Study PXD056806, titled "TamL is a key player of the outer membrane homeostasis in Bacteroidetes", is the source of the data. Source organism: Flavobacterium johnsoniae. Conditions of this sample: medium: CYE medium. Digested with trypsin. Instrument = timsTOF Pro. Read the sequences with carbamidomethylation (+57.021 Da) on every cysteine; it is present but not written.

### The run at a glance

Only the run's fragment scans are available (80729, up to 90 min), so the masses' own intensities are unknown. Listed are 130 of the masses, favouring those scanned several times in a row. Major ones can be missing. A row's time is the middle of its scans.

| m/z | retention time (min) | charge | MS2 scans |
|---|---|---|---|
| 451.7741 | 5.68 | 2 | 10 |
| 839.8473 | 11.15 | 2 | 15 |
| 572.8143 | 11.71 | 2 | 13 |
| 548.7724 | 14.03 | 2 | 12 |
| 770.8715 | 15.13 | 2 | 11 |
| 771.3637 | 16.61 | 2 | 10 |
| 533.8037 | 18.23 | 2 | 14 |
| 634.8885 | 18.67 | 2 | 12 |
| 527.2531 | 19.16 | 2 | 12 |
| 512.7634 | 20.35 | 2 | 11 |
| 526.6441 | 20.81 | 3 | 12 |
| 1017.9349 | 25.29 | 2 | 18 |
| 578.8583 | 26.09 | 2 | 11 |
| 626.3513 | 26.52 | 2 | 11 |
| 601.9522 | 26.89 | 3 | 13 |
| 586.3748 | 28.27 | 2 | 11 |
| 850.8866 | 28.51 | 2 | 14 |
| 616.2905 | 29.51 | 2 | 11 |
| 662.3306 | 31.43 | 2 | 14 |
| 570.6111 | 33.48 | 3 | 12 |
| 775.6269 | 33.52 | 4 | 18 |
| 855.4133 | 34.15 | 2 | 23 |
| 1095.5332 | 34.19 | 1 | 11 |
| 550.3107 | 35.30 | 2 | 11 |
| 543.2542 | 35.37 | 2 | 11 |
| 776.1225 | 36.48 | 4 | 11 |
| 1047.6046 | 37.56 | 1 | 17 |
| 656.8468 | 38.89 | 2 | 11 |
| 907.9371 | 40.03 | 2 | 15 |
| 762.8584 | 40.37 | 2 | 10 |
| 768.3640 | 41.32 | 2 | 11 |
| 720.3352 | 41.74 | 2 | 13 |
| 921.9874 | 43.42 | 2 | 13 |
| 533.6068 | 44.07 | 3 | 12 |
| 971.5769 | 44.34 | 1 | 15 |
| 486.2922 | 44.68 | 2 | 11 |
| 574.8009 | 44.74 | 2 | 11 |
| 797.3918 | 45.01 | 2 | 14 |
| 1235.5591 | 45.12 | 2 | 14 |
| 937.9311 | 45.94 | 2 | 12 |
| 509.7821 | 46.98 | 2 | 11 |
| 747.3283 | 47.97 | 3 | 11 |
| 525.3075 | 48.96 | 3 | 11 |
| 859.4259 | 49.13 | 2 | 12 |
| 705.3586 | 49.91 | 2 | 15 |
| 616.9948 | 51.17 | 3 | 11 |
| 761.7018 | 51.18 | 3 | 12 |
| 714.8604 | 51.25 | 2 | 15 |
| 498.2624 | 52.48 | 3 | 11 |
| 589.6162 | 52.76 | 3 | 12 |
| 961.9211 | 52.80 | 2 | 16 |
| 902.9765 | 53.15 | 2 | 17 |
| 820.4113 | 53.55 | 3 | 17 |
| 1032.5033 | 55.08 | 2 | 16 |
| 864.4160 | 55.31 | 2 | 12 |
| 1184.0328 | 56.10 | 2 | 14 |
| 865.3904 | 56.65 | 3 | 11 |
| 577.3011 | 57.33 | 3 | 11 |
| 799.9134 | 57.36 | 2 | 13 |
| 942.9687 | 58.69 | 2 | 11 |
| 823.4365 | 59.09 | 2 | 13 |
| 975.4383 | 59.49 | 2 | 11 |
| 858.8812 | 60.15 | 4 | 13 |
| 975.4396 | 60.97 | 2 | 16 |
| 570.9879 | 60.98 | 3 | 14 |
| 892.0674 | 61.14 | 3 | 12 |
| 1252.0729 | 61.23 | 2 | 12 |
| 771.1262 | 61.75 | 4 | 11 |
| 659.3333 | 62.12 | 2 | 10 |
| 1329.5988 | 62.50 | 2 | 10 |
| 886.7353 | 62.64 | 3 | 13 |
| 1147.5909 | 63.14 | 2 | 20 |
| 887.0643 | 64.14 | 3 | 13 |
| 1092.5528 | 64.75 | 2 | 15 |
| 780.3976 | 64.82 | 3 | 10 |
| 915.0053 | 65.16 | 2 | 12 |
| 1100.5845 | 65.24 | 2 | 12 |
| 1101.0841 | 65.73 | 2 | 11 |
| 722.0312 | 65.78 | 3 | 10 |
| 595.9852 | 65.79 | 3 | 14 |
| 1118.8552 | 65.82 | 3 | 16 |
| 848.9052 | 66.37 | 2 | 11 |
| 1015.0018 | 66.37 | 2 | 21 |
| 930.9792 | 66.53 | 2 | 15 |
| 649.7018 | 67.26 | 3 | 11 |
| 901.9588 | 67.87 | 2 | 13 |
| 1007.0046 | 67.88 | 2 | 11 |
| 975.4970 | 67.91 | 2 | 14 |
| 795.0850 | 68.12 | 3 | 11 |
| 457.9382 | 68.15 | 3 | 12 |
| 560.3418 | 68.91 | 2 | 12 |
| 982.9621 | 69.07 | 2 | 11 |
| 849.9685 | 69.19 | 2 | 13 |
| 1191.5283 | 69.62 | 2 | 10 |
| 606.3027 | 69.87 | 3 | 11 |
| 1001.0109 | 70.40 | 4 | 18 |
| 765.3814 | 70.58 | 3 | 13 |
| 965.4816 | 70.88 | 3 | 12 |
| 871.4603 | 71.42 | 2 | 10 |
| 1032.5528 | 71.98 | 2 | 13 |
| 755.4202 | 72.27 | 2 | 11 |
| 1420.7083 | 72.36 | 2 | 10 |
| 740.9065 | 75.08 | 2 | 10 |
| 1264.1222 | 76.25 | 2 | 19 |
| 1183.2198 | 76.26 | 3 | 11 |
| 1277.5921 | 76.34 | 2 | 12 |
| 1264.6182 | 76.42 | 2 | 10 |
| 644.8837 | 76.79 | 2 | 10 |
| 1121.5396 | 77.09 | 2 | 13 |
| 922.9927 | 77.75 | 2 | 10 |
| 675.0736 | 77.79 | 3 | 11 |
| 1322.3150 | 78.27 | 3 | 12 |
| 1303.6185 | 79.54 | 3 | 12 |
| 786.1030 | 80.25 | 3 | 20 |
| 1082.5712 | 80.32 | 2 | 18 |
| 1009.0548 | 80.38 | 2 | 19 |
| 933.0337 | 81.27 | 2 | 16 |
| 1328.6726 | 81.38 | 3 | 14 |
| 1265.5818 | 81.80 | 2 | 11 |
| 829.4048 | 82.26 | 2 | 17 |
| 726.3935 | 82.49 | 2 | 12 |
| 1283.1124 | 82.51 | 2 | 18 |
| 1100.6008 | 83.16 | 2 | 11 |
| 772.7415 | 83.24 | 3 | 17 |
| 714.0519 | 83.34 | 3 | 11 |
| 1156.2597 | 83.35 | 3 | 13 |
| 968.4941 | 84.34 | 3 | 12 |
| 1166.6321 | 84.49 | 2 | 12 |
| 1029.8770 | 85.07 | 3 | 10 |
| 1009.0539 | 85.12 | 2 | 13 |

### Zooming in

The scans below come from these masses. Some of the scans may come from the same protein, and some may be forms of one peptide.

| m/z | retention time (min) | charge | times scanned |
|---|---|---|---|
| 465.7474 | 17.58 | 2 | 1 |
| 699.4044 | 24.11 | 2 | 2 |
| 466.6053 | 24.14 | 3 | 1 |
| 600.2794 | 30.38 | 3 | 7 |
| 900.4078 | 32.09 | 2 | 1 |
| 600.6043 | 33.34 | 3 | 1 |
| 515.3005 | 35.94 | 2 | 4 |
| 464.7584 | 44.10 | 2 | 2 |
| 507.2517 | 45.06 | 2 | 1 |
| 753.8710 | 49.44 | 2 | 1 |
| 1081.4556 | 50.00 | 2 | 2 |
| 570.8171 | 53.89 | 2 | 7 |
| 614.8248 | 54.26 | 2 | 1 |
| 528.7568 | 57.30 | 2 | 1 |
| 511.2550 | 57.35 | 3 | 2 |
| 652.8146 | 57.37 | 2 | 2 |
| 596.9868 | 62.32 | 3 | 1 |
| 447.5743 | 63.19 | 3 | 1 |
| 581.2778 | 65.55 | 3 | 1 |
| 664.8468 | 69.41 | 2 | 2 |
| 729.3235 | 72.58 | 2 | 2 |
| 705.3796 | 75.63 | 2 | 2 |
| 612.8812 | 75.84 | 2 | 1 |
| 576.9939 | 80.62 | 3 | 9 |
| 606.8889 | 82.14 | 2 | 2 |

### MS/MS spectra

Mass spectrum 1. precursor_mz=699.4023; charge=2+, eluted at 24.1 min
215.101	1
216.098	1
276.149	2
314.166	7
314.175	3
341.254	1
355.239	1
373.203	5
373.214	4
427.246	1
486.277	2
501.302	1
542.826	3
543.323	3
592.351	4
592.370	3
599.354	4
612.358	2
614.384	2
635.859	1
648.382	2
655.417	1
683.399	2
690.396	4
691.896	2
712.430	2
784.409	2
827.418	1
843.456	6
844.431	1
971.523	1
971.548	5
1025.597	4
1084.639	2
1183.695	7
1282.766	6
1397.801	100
Annotation:
y3 +PEK 373.203
y4 +K 501.302
y5 +L 614.384
y7 +ND 843.456
y8 +K 971.548
y8^2 486.277
y9 +I 1084.639
y9^2 542.826
y10 +V 1183.695
y10^2 592.351
y11 +V 1282.766
b2 +DV 215.101
b3 +V 314.175
b7 784.409
b9 +LK 1025.597
precursor-18^2 690.396
precursor 1397.801
internal-VIK 341.254
y9^2 13C 543.323
Potential peptides:
1. DVVIKNDLKPEK (confidence 0.99)

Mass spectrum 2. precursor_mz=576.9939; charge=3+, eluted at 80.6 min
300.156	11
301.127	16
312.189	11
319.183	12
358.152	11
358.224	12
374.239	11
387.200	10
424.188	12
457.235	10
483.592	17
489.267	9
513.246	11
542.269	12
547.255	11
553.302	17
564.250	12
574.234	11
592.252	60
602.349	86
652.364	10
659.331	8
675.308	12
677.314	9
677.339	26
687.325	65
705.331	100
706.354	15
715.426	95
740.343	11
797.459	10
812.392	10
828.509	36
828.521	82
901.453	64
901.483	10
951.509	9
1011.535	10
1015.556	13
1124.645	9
Annotation:
y4 374.239
y5 +D 489.267
y6 +I 602.349
y7 +L 715.426
y7^2 358.224
y8 +I 828.521
b2 +HY 301.127
b3 +G 358.152
b5 +FS 592.252
b6 +L 705.331
b8 +PV 901.453
b5-18 574.234
b6-18 687.325
a5 564.250
a6 677.339
Potential peptides:
1. HYGFSLPVILIDGGLK (confidence 0.99)

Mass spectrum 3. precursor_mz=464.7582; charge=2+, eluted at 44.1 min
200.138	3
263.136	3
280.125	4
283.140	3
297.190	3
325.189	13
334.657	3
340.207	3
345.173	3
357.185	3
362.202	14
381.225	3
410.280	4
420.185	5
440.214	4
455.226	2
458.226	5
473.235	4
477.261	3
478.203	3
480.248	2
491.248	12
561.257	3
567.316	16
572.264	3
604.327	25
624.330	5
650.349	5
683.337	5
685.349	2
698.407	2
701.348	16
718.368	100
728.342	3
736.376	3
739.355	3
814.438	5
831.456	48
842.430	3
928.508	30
Annotation:
y3 +TNK 362.202
y4 +E 491.248
y5 +I 604.327
y6 +N 718.368
y7 +L 831.456
b3 +PLN 325.189
b5 +IE 567.316
y3-17 345.173
y4-18 473.235
y6-17 701.348
y7-17 814.438
b6-18 650.349
a3 297.190
precursor 928.508
internal-NIET 458.226
Potential peptides:
1. PLNIETNK (confidence 0.99)

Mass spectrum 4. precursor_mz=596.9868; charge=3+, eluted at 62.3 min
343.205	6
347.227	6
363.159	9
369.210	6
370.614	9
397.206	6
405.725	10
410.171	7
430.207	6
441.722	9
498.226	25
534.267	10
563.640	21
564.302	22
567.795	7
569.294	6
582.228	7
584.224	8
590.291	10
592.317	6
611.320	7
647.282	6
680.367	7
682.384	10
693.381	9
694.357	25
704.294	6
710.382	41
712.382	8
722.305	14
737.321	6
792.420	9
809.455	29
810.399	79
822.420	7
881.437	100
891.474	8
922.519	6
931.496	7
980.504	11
Annotation:
y7 810.399
y8 +A 881.437
y9 +V 980.504
b5 498.226
b7 +VL 710.382
b8 +V 809.455
b4-17 410.171
b8-17 792.420
a7 682.384
Potential peptides:
1. TPNNAVLVVAGDFDKTK (confidence 0.90)

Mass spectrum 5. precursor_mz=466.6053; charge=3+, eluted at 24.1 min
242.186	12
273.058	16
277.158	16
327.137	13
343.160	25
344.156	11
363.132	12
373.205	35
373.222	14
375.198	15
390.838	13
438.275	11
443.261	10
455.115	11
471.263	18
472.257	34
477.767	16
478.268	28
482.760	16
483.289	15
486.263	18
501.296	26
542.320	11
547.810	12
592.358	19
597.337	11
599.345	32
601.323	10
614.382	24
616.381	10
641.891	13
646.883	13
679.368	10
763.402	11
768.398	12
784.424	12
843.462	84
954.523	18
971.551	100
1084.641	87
Same neutral mass as scan 1, in a different charge state and at about the same time. The peaks in common include scan 1's b7, y3, y4, y5, y7, y8, y9 and y10^2.
Annotation:
y3 +PEK 373.205
y4 +K 501.296
y5 +L 614.382
y7 +ND 843.462
y8 +K 971.551
y9 +I 1084.641
y10^2 +V 592.358
y11^2 +V 641.891
b7 784.424
y4-18 483.289
y8-17 954.523
y8-17^2 477.767
internal-IK 242.186
internal-NDL 343.160
Potential peptides:
1. DVVIKNDLKPEK (confidence 0.99)

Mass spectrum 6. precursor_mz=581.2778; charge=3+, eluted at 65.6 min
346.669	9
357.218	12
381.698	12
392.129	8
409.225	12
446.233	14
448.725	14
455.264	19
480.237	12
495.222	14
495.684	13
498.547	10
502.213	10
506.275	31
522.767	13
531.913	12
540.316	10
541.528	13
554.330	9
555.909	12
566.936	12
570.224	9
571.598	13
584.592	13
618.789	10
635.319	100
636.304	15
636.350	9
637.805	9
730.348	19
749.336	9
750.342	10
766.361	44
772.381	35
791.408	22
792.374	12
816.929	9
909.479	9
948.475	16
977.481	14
Annotation:
y4 506.275
y5 +E 635.319
y6 +M 766.361
b11^2 618.789
y3-18 357.218
y6-17 749.336
b8-18 772.381
internal-MEM 392.129
Potential peptides:
1. VGKTDTTSWMEMISR (confidence 0.60)
2. another sequence or form (confidence 0.40)

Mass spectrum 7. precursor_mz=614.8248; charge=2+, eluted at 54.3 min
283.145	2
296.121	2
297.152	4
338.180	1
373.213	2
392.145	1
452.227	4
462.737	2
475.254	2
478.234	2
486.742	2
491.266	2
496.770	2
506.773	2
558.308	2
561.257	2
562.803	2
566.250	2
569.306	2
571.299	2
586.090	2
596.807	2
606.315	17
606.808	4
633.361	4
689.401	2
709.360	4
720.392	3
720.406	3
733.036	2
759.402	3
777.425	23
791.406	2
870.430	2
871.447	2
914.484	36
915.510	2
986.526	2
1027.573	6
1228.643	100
Annotation:
y3 +TPR 373.213
y5 +IF 633.361
y6 +S 720.406
y7 +G 777.425
y8 +H 914.484
y9 +I 1027.573
b4 452.227
b7 +GSI 709.360
y7-18 759.402
b3-18 297.152
precursor-17^2 606.315
precursor 1228.643
internal-SIH 338.180
Potential peptides:
1. NSIHGSIFTPR (confidence 0.99)

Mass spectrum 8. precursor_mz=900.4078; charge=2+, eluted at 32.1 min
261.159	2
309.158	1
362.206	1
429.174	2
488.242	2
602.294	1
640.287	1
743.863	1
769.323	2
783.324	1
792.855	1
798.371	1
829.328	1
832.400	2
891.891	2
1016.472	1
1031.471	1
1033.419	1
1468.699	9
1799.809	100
Annotation:
y6 640.287
y7 +Q[+0.9840] 769.323
y14^2 792.855
b9 1031.471
precursor-17^2 891.891
Potential peptides:
1. TNDPFDKNVQ[+0.9840]YDSAGK (confidence 0.85)
2. another sequence or form (confidence 0.15)

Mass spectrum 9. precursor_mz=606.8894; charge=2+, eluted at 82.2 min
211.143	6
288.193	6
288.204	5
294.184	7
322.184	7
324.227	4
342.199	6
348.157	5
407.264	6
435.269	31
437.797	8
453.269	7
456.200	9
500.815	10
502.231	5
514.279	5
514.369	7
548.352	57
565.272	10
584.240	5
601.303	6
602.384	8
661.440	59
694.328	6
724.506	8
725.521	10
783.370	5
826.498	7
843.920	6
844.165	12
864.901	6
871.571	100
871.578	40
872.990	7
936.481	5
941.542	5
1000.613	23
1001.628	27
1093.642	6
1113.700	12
Annotation:
y2 +IR 288.204
y3 +F 435.269
y4 +I 548.352
y5 +I 661.440
y7 +PL 871.578
y8 +E 1000.613
y8^2 500.815
y9 +L 1113.700
b3 +VLE 342.199
internal-PL 211.143
internal-PLI 324.227
internal-LEPL 453.269
Potential peptides:
1. VLEPLIIFIR (confidence 0.99)

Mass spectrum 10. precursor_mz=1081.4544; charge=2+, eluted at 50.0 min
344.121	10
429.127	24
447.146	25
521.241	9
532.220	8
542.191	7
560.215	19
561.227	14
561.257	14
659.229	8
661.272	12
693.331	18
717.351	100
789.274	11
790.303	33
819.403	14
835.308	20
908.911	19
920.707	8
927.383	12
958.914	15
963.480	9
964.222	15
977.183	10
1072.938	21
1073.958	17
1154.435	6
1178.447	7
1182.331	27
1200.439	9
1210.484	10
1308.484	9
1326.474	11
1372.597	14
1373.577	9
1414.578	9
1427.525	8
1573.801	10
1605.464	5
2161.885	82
Annotation:
y4 521.241
y6 +PV 717.351
y12 1372.597
y16^2 908.911
b5 560.215
b6 +T 661.272
b7 +E 790.303
b10 +YSC 1200.439
b4-18 429.127
b12-18 1326.474
b13-18 1427.525
precursor-17^2 1072.938
precursor 2161.885
Potential peptides:
1. DDDTITEYSCSGTPVDCVK (confidence 0.90)

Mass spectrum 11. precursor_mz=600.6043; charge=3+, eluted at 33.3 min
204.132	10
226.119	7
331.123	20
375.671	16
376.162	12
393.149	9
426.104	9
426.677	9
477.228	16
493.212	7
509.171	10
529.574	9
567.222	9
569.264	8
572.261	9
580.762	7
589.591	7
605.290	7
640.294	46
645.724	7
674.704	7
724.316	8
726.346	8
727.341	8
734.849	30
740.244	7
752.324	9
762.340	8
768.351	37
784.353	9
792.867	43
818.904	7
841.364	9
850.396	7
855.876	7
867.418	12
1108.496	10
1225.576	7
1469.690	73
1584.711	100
Annotation:
y2 +GK 204.132
y5 +DSA 477.228
y6 +Y 640.294
y7 +Q 768.351
y8 +V 867.418
y11 +DKN[+0.9840] 1225.576
y13 +PF 1469.690
y14 +D 1584.711
y14^2 792.867
b3 +TND 331.123
b10^2 580.762
y7-18^2 375.671
y7-17^2 376.162
y8-17 850.396
y13-18^2 726.346
y14-17^2 784.353
y15-17^2 841.364
Potential peptides:
1. TNDPFDKN[+0.9840]VQYDSAGK (confidence 0.90)

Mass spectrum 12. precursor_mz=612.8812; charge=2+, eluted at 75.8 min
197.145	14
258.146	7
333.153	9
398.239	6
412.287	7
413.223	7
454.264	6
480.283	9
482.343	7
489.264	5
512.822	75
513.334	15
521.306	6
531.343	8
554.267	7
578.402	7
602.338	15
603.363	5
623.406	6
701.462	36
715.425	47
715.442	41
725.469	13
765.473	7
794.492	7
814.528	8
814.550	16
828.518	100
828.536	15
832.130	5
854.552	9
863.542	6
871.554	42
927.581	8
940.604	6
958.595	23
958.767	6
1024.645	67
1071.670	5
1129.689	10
Against scan 2, the neutral mass is about 504.21 Da lighter. The peaks in common include scan 2's y5, y7 and y8.
Annotation:
y5 489.264
y7 +LI 715.442
y8 +I 828.518
y9 +V 927.581
y10 +P 1024.645
y10^2 512.822
b6 623.406
Potential peptides:
1. SLPVILIDGGLK (confidence 0.99)

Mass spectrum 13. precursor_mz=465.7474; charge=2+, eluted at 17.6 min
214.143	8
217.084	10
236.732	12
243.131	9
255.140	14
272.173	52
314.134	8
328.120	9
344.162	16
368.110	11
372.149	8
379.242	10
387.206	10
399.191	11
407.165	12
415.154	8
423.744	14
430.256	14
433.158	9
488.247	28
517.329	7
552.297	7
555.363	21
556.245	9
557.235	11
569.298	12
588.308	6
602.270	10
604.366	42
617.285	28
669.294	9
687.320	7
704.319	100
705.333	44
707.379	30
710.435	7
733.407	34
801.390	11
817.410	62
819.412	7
Annotation:
y2 +PR 272.173
y3 +D 387.206
y4 +T 488.247
y5 +E 617.285
y6 +S 704.319
y7 +L 817.410
internal-TDP 314.134
internal-SETD 433.158
Potential peptides:
1. LLSETDPR (confidence 0.99)

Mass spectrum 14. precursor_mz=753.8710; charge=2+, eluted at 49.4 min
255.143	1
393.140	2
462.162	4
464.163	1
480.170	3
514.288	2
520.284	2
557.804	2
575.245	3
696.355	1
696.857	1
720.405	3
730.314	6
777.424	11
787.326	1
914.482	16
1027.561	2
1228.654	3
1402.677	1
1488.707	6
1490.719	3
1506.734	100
Compared with scan 7, this peptide measures about 278.09 Da heavier. The peaks in common include scan 7's y6, y7, y8 and y9. Moved by the same mass: that scan's b4 to 730.314 (b6 here).
Annotation:
y4 520.284
y6 +SI 720.405
y7 +G 777.424
y8 +H 914.482
y9 +I 1027.561
y9^2 514.288
y10^2 +S 557.804
y11 +N 1228.654
y12^2 +Y 696.355
b3 +DYN 393.140
b4 +S 480.170
b6 +IH 730.314
b7 +G 787.326
y2-17 255.143
b4-18 462.162
b5-18 575.245
precursor 1506.734
y12^2 13C 696.857
Potential peptides:
1. DYNSIHGSIFTPR (confidence 0.99)

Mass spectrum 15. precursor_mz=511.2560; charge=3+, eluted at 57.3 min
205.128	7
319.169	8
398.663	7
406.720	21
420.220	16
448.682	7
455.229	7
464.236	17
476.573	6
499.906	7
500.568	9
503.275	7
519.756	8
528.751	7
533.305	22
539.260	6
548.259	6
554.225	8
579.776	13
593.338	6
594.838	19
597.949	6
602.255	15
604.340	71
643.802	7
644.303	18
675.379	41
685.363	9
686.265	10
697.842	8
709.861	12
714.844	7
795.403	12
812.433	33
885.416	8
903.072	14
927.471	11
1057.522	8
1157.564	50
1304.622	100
Annotation:
y3 +GSR 319.169
y4 +T 420.220
y5 +L 533.305
y6 +A 604.340
y7 +A 675.379
y8 +H 812.433
y8^2 406.720
y9 +D 927.471
y9^2 464.236
y10^2 +E 528.751
y11 +T 1157.564
y12 +F 1304.622
y8-17 795.403
y9-18^2 455.229
y10-18^2 519.756
y12-18^2 643.802
y12-17^2 644.303
b10-17^2 548.259
Potential peptides:
1. NLFTEDHAALTGSR (confidence 0.99)

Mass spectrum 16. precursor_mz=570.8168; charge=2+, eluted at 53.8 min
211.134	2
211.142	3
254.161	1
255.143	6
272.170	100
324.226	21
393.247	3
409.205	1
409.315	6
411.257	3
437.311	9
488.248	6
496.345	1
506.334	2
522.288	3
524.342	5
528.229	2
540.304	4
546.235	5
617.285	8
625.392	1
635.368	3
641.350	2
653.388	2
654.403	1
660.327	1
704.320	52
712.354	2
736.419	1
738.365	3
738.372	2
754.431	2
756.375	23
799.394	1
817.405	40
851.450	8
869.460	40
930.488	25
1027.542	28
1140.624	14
Compared with scan 13, the neutral mass is about 210.14 Da heavier. Shared peaks include that scan's y2, y4, y5, y6 and y7.
Annotation:
y2 +PR 272.170
y4 +TD 488.248
y5 +E 617.285
y6 +S 704.320
y7 +L 817.405
y7^2 409.205
y8 +L 930.488
y9 +P 1027.542
b2 +LP 211.142
b3 +L 324.226
b4 +L 437.311
b5 +S 524.342
b6 +E 653.388
b7 +T 754.431
b8 +D 869.460
y2-18 254.161
y2-17 255.143
y7-18 799.394
b5-18 506.334
b6-18 635.368
b7-18 736.419
b8-18 851.450
a4 409.315
a5 496.345
a6 625.392
precursor 1140.624
internal-PLLS 411.257
internal-PLLSE 540.304
internal-PLLSET 641.350
Potential peptides:
1. LPLLSETDPR (confidence 0.99)

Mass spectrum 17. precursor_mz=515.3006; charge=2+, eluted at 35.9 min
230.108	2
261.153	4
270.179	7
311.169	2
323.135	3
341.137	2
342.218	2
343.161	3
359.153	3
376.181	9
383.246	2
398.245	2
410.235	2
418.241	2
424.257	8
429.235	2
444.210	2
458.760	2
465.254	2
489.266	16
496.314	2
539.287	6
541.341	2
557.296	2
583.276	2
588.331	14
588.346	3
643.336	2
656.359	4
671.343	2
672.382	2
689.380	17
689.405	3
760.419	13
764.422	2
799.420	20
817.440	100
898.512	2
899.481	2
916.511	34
Annotation:
y2 +NK 261.153
y3 +D 376.181
y4 +L 489.266
y5 +V 588.331
y6 +T 689.380
y7 +A 760.419
y8 +G 817.440
y9 +V 916.511
y9^2 458.760
b3 +IVG 270.179
b6 +ATV 541.341
y3-17 359.153
y8-18 799.420
y9-18 898.512
y9-17 899.481
b5-18 424.257
internal-LDN 343.161
internal-TVLD 429.235
Potential peptides:
1. IVGATVLDNK (confidence 0.99)

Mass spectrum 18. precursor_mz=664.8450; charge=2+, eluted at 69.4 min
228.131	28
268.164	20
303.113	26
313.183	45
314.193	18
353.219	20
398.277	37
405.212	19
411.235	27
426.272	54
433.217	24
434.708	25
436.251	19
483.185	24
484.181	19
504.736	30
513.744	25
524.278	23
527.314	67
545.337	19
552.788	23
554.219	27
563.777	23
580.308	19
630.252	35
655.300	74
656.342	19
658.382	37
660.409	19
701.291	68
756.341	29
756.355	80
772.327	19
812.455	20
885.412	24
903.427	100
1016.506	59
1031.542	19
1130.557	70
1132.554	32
Annotation:
y4 411.235
y6 +ED 655.300
y7 +T 756.355
y8 +F 903.427
y9 +L 1016.506
y10 +N 1130.557
b3 +VVN 313.183
b4 +L 426.272
b10^2 563.777
y8-18 885.412
a4 398.277
precursor-17^2 656.342
internal-TEDH 483.185
Potential peptides:
1. VVNLFTEDHAAL (confidence 0.99)

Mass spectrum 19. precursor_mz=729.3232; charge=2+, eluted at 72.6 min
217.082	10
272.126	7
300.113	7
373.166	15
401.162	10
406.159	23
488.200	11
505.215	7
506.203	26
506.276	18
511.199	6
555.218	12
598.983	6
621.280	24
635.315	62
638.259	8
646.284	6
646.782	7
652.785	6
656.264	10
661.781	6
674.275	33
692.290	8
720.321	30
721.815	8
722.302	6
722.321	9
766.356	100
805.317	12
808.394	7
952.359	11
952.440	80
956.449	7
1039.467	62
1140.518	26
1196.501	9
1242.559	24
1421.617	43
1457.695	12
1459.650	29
Annotation:
y4 506.276
y5 +E 635.315
y6 +M 766.356
y7 +W 952.440
y8 +S 1039.467
y9 +T 1140.518
y10^2 +T 621.280
b2 +TD 217.082
b5 +TTS 506.203
b6 +W 692.290
b8 +ME 952.359
b10 +MI 1196.501
b4-18 401.162
b5-18 488.200
b6-18 674.275
b7-18 805.317
precursor-18^2 720.321
internal-MEMI 505.215
Potential peptides:
1. TDTTSWMEMISR (confidence 0.99)

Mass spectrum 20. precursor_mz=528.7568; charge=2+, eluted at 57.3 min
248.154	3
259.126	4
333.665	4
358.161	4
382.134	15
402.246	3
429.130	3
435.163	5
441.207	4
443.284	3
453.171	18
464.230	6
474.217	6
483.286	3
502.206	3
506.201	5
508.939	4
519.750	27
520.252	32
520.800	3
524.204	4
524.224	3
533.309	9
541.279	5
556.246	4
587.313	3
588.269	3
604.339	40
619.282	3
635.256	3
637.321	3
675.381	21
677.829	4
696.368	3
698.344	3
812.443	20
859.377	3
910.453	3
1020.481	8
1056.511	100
Compared with scan 15, the neutral mass is about 475.25 Da lighter. Shared peaks include that scan's y5, y6, y7, y8 and y9^2.
Annotation:
y5 533.309
y6 +A 604.339
y7 +A 675.381
y8 +H 812.443
y9^2 +D 464.230
b3 +EDH 382.134
b4 +A 453.171
b5 +A 524.204
y6-17 587.313
y9-17 910.453
b4-18 435.163
b5-18 506.201
b6-18 619.282
precursor-18^2 519.750
precursor-17^2 520.252
Potential peptides:
1. EDHAALTGSR (confidence 0.99)

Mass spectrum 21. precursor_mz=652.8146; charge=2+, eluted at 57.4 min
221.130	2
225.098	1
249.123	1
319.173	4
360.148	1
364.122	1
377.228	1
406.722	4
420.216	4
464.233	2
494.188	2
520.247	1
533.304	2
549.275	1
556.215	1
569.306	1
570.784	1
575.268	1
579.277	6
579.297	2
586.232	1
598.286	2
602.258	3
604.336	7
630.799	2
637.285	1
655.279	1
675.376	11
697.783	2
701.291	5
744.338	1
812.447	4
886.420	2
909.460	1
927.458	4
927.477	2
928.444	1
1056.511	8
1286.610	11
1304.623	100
Against scan 15, the neutral mass is about 227.13 Da lighter. The peaks in common include that scan's y4, y5, y6, y7, y8, y8^2, y9 and y9^2.
Annotation:
y3 +GSR 319.173
y4 +T 420.216
y5 +L 533.304
y6 +A 604.336
y7 +A 675.376
y8 +H 812.447
y8^2 406.722
y9 +D 927.458
y9^2 464.233
y10 +E 1056.511
y11^2 +T 579.277
b2 +FT 249.123
b6 701.291
y9-18 909.460
y10-17^2 520.247
a2 221.130
precursor 1304.623
Potential peptides:
1. FTEDHAALTGSR (confidence 0.99)

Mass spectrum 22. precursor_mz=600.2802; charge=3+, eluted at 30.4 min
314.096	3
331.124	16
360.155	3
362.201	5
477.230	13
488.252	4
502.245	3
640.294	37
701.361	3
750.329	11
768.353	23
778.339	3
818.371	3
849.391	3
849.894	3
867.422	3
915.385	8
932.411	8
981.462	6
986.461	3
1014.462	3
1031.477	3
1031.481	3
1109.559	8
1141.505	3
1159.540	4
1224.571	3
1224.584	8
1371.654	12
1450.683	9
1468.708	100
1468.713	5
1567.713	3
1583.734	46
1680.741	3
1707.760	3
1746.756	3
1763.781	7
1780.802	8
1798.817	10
Against scan 11, this peptide measures about 0.97 Da lighter. Shared peaks include that scan's b3, y5, y6, y7 and y8. Shifted by that mass: that scan's y11 to 1224.584, y13 to 1468.708, y14 to 1583.734.
Annotation:
y4 362.201
y5 +D 477.230
y6 +Y 640.294
y7 +Q 768.353
y8 +V 867.422
y9 +N 981.462
y10 +K 1109.559
y11 +D 1224.584
y12 +F 1371.654
y13 +P 1468.708
y14 +D 1583.734
y15^2 +N 849.391
b3 +TND 331.124
b7 818.371
b8 +N 932.411
b9 +V 1031.481
b10 +Q 1159.540
y15-17 1680.741
b3-17 314.096
b8-17 915.385
b9-17 1014.462
precursor 1798.817
internal-DPF 360.155
internal-PFDK 488.252
internal-PFDKNV 701.361
y15^2 13C 849.894
Potential peptides:
1. TNDPFDKNVQYDSAGK (confidence 0.99)

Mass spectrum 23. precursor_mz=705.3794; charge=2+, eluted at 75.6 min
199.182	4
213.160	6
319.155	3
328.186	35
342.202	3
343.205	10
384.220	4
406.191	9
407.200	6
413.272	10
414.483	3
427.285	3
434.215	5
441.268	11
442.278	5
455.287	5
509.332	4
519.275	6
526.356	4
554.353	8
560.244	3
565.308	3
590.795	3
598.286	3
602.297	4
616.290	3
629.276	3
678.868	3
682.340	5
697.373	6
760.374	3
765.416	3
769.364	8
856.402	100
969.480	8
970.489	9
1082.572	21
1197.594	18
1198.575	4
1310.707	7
Annotation:
y3 +DGK 319.155
y4 +S 406.191
y5 +L 519.275
y6 +Y 682.340
y7 +S 769.364
y8 +S 856.402
y9 +I 969.480
y10 +L 1082.572
y11 +D 1197.594
b2 +VL 213.160
b3 +D 328.186
b4 +L 441.268
b5 +I 554.353
y11-17^2 590.795
a4 413.272
a5 526.356
internal-LDL 342.202
internal-LDLI 455.287
y9 13C 970.489
Potential peptides:
1. VLDLISSYLSDGK (confidence 0.99)

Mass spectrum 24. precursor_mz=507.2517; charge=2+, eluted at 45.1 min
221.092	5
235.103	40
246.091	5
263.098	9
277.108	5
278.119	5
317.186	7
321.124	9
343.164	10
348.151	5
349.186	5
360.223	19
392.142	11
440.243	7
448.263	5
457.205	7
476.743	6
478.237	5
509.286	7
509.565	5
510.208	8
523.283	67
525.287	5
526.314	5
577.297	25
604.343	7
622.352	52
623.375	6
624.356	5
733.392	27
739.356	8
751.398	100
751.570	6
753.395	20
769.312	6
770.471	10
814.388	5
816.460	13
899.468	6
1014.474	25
Annotation:
y4 360.223
y5 +Y 523.283
y6 +V 622.352
y7 +E 751.398
b2 +DF 263.098
b3 +E 392.142
y7-18 733.392
a2 235.103
internal-YG 221.092
Potential peptides:
1. DFEVYGGVK (confidence 0.99)

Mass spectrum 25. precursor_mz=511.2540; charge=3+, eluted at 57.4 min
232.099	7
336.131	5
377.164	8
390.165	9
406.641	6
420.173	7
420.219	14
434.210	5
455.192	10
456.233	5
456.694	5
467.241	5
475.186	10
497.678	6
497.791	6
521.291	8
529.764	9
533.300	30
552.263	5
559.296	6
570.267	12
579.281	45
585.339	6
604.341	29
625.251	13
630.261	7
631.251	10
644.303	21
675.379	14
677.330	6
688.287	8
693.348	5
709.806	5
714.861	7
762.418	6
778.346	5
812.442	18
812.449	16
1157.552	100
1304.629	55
Same precursor as scan 15 and at about the same time. Recurring here: scan 15's y4, y5, y6, y7, y8, y11 and y12.
Annotation:
y4 420.219
y5 +L 533.300
y6 +A 604.341
y7 +A 675.379
y8 +H 812.442
y11 +TED 1157.552
y11^2 579.281
y12 +F 1304.629
y11-18^2 570.267
y12-17^2 644.303
Potential peptides:
1. NLFTEDHAALTGSR (confidence 0.99)

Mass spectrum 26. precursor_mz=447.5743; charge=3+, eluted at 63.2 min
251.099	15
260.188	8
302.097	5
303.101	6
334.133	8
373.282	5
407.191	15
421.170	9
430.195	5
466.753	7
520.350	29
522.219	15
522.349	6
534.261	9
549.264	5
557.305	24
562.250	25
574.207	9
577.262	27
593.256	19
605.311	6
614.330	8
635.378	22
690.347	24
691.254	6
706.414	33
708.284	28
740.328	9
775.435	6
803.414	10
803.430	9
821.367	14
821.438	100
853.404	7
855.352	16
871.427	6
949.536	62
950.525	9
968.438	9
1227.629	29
Annotation:
y3 +LLK 373.282
y4 +F 520.350
y5 +D 635.378
y6 +A 706.414
y7 +D 821.438
y8 +K 949.536
y10 +DY 1227.629
b7 821.367
b8 +F 968.438
y7-18 803.430
y10-18^2 605.311
internal-DAD 302.097
internal-DYK 407.191
internal-KDAD 430.195
internal-DYKD 522.219
Potential peptides:
1. IDYKDADFLLK (confidence 0.99)

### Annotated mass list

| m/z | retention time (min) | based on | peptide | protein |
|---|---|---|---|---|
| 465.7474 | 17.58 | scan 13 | LLSETDPR | TonB-dependent receptor, plug (A5FLE9) |
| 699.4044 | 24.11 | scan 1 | DVVIKNDLKPEK | TonB-dependent receptor, plug (A5FLE9) |
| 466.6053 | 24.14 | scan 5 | DVVIKNDLKPEK | TonB-dependent receptor, plug (A5FLE9) |
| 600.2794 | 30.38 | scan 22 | TNDPFDKNVQYDSAGK | TonB-dependent receptor, plug (A5FLE9) |
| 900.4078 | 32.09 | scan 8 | TNDPFDKNVQ[+0.9840]YDSAGK | TonB-dependent receptor, plug (A5FLE9) |
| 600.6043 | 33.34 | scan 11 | TNDPFDKN[+0.9840]VQYDSAGK | TonB-dependent receptor, plug (A5FLE9) |
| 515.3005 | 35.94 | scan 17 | IVGATVLDNK | TonB-dependent receptor, plug (A5FLE9) |
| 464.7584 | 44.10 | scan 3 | PLNIETNK | rpsR |
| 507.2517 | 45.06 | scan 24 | DFEVYGGVK | TonB-dependent receptor, plug (A5FLE9) |
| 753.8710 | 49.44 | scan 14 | DYNSIHGSIFTPR | TonB-dependent receptor, plug (A5FLE9) |
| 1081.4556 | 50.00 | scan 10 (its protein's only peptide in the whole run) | DDDTITEYSCSGTPVDCVK | surE (rests on one peptide) |
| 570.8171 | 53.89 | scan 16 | LPLLSETDPR | TonB-dependent receptor, plug (A5FLE9) |
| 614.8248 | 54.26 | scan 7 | NSIHGSIFTPR | TonB-dependent receptor, plug (A5FLE9) |
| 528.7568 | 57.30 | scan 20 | EDHAALTGSR | TonB-dependent receptor, plug (A5FLE9) |
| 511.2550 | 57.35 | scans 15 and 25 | NLFTEDHAALTGSR | TonB-dependent receptor, plug (A5FLE9) |
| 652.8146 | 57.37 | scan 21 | FTEDHAALTGSR | TonB-dependent receptor, plug (A5FLE9) |
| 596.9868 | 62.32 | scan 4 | TPNNAVLVVAGDFDKTK | Predicted Zn-dependent peptidase (A0A1M6R2U3) |
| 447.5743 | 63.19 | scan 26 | IDYKDADFLLK | rpsR |
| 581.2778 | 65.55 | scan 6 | VGKTDTTSWMEMISR (uncertain) | DUF4861 domain-containing protein (A5FF84), if the peptide is right |
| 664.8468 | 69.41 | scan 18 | VVNLFTEDHAAL | TonB-dependent receptor, plug (A5FLE9) |
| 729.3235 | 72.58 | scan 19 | TDTTSWMEMISR | DUF4861 domain-containing protein (A5FF84) |
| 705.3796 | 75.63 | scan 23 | VLDLISSYLSDGK | Predicted Zn-dependent peptidase (A0A1M6R2U3) |
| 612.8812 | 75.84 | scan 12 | SLPVILIDGGLK | atpB |
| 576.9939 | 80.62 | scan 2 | HYGFSLPVILIDGGLK | atpB |
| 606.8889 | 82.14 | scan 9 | VLEPLIIFIR | atpB |

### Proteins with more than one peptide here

- Scans 1, 5, 7, 8, 11, 13, 14, 15, 16, 17, 18, 20, 21, 22, 24 and 25: 12 peptides of TonB-dependent receptor, plug (Fjoh_0928, A5FLE9). These scans cover residues 452-464, 487-514, 589-598, 643-652, 673-681 and 699-714 of its 750 residues.
- Scans 2, 9 and 12: 3 peptides of ATP synthase subunit a (atpB, A5FL30). These scans cover residues 89-104 and 196-205 of its 391 residues.
- Scans 3 and 26: 2 peptides of Small ribosomal subunit protein bS18 (rpsR, A5FE76). These scans cover residues 21-28 and 43-53 of its 98 residues.
- Scans 4 and 23: 2 peptides of Predicted Zn-dependent peptidase (SAMN05444388_101390, A0A1M6R2U3). These scans cover residues 199-215 and 277-289 of its 435 residues.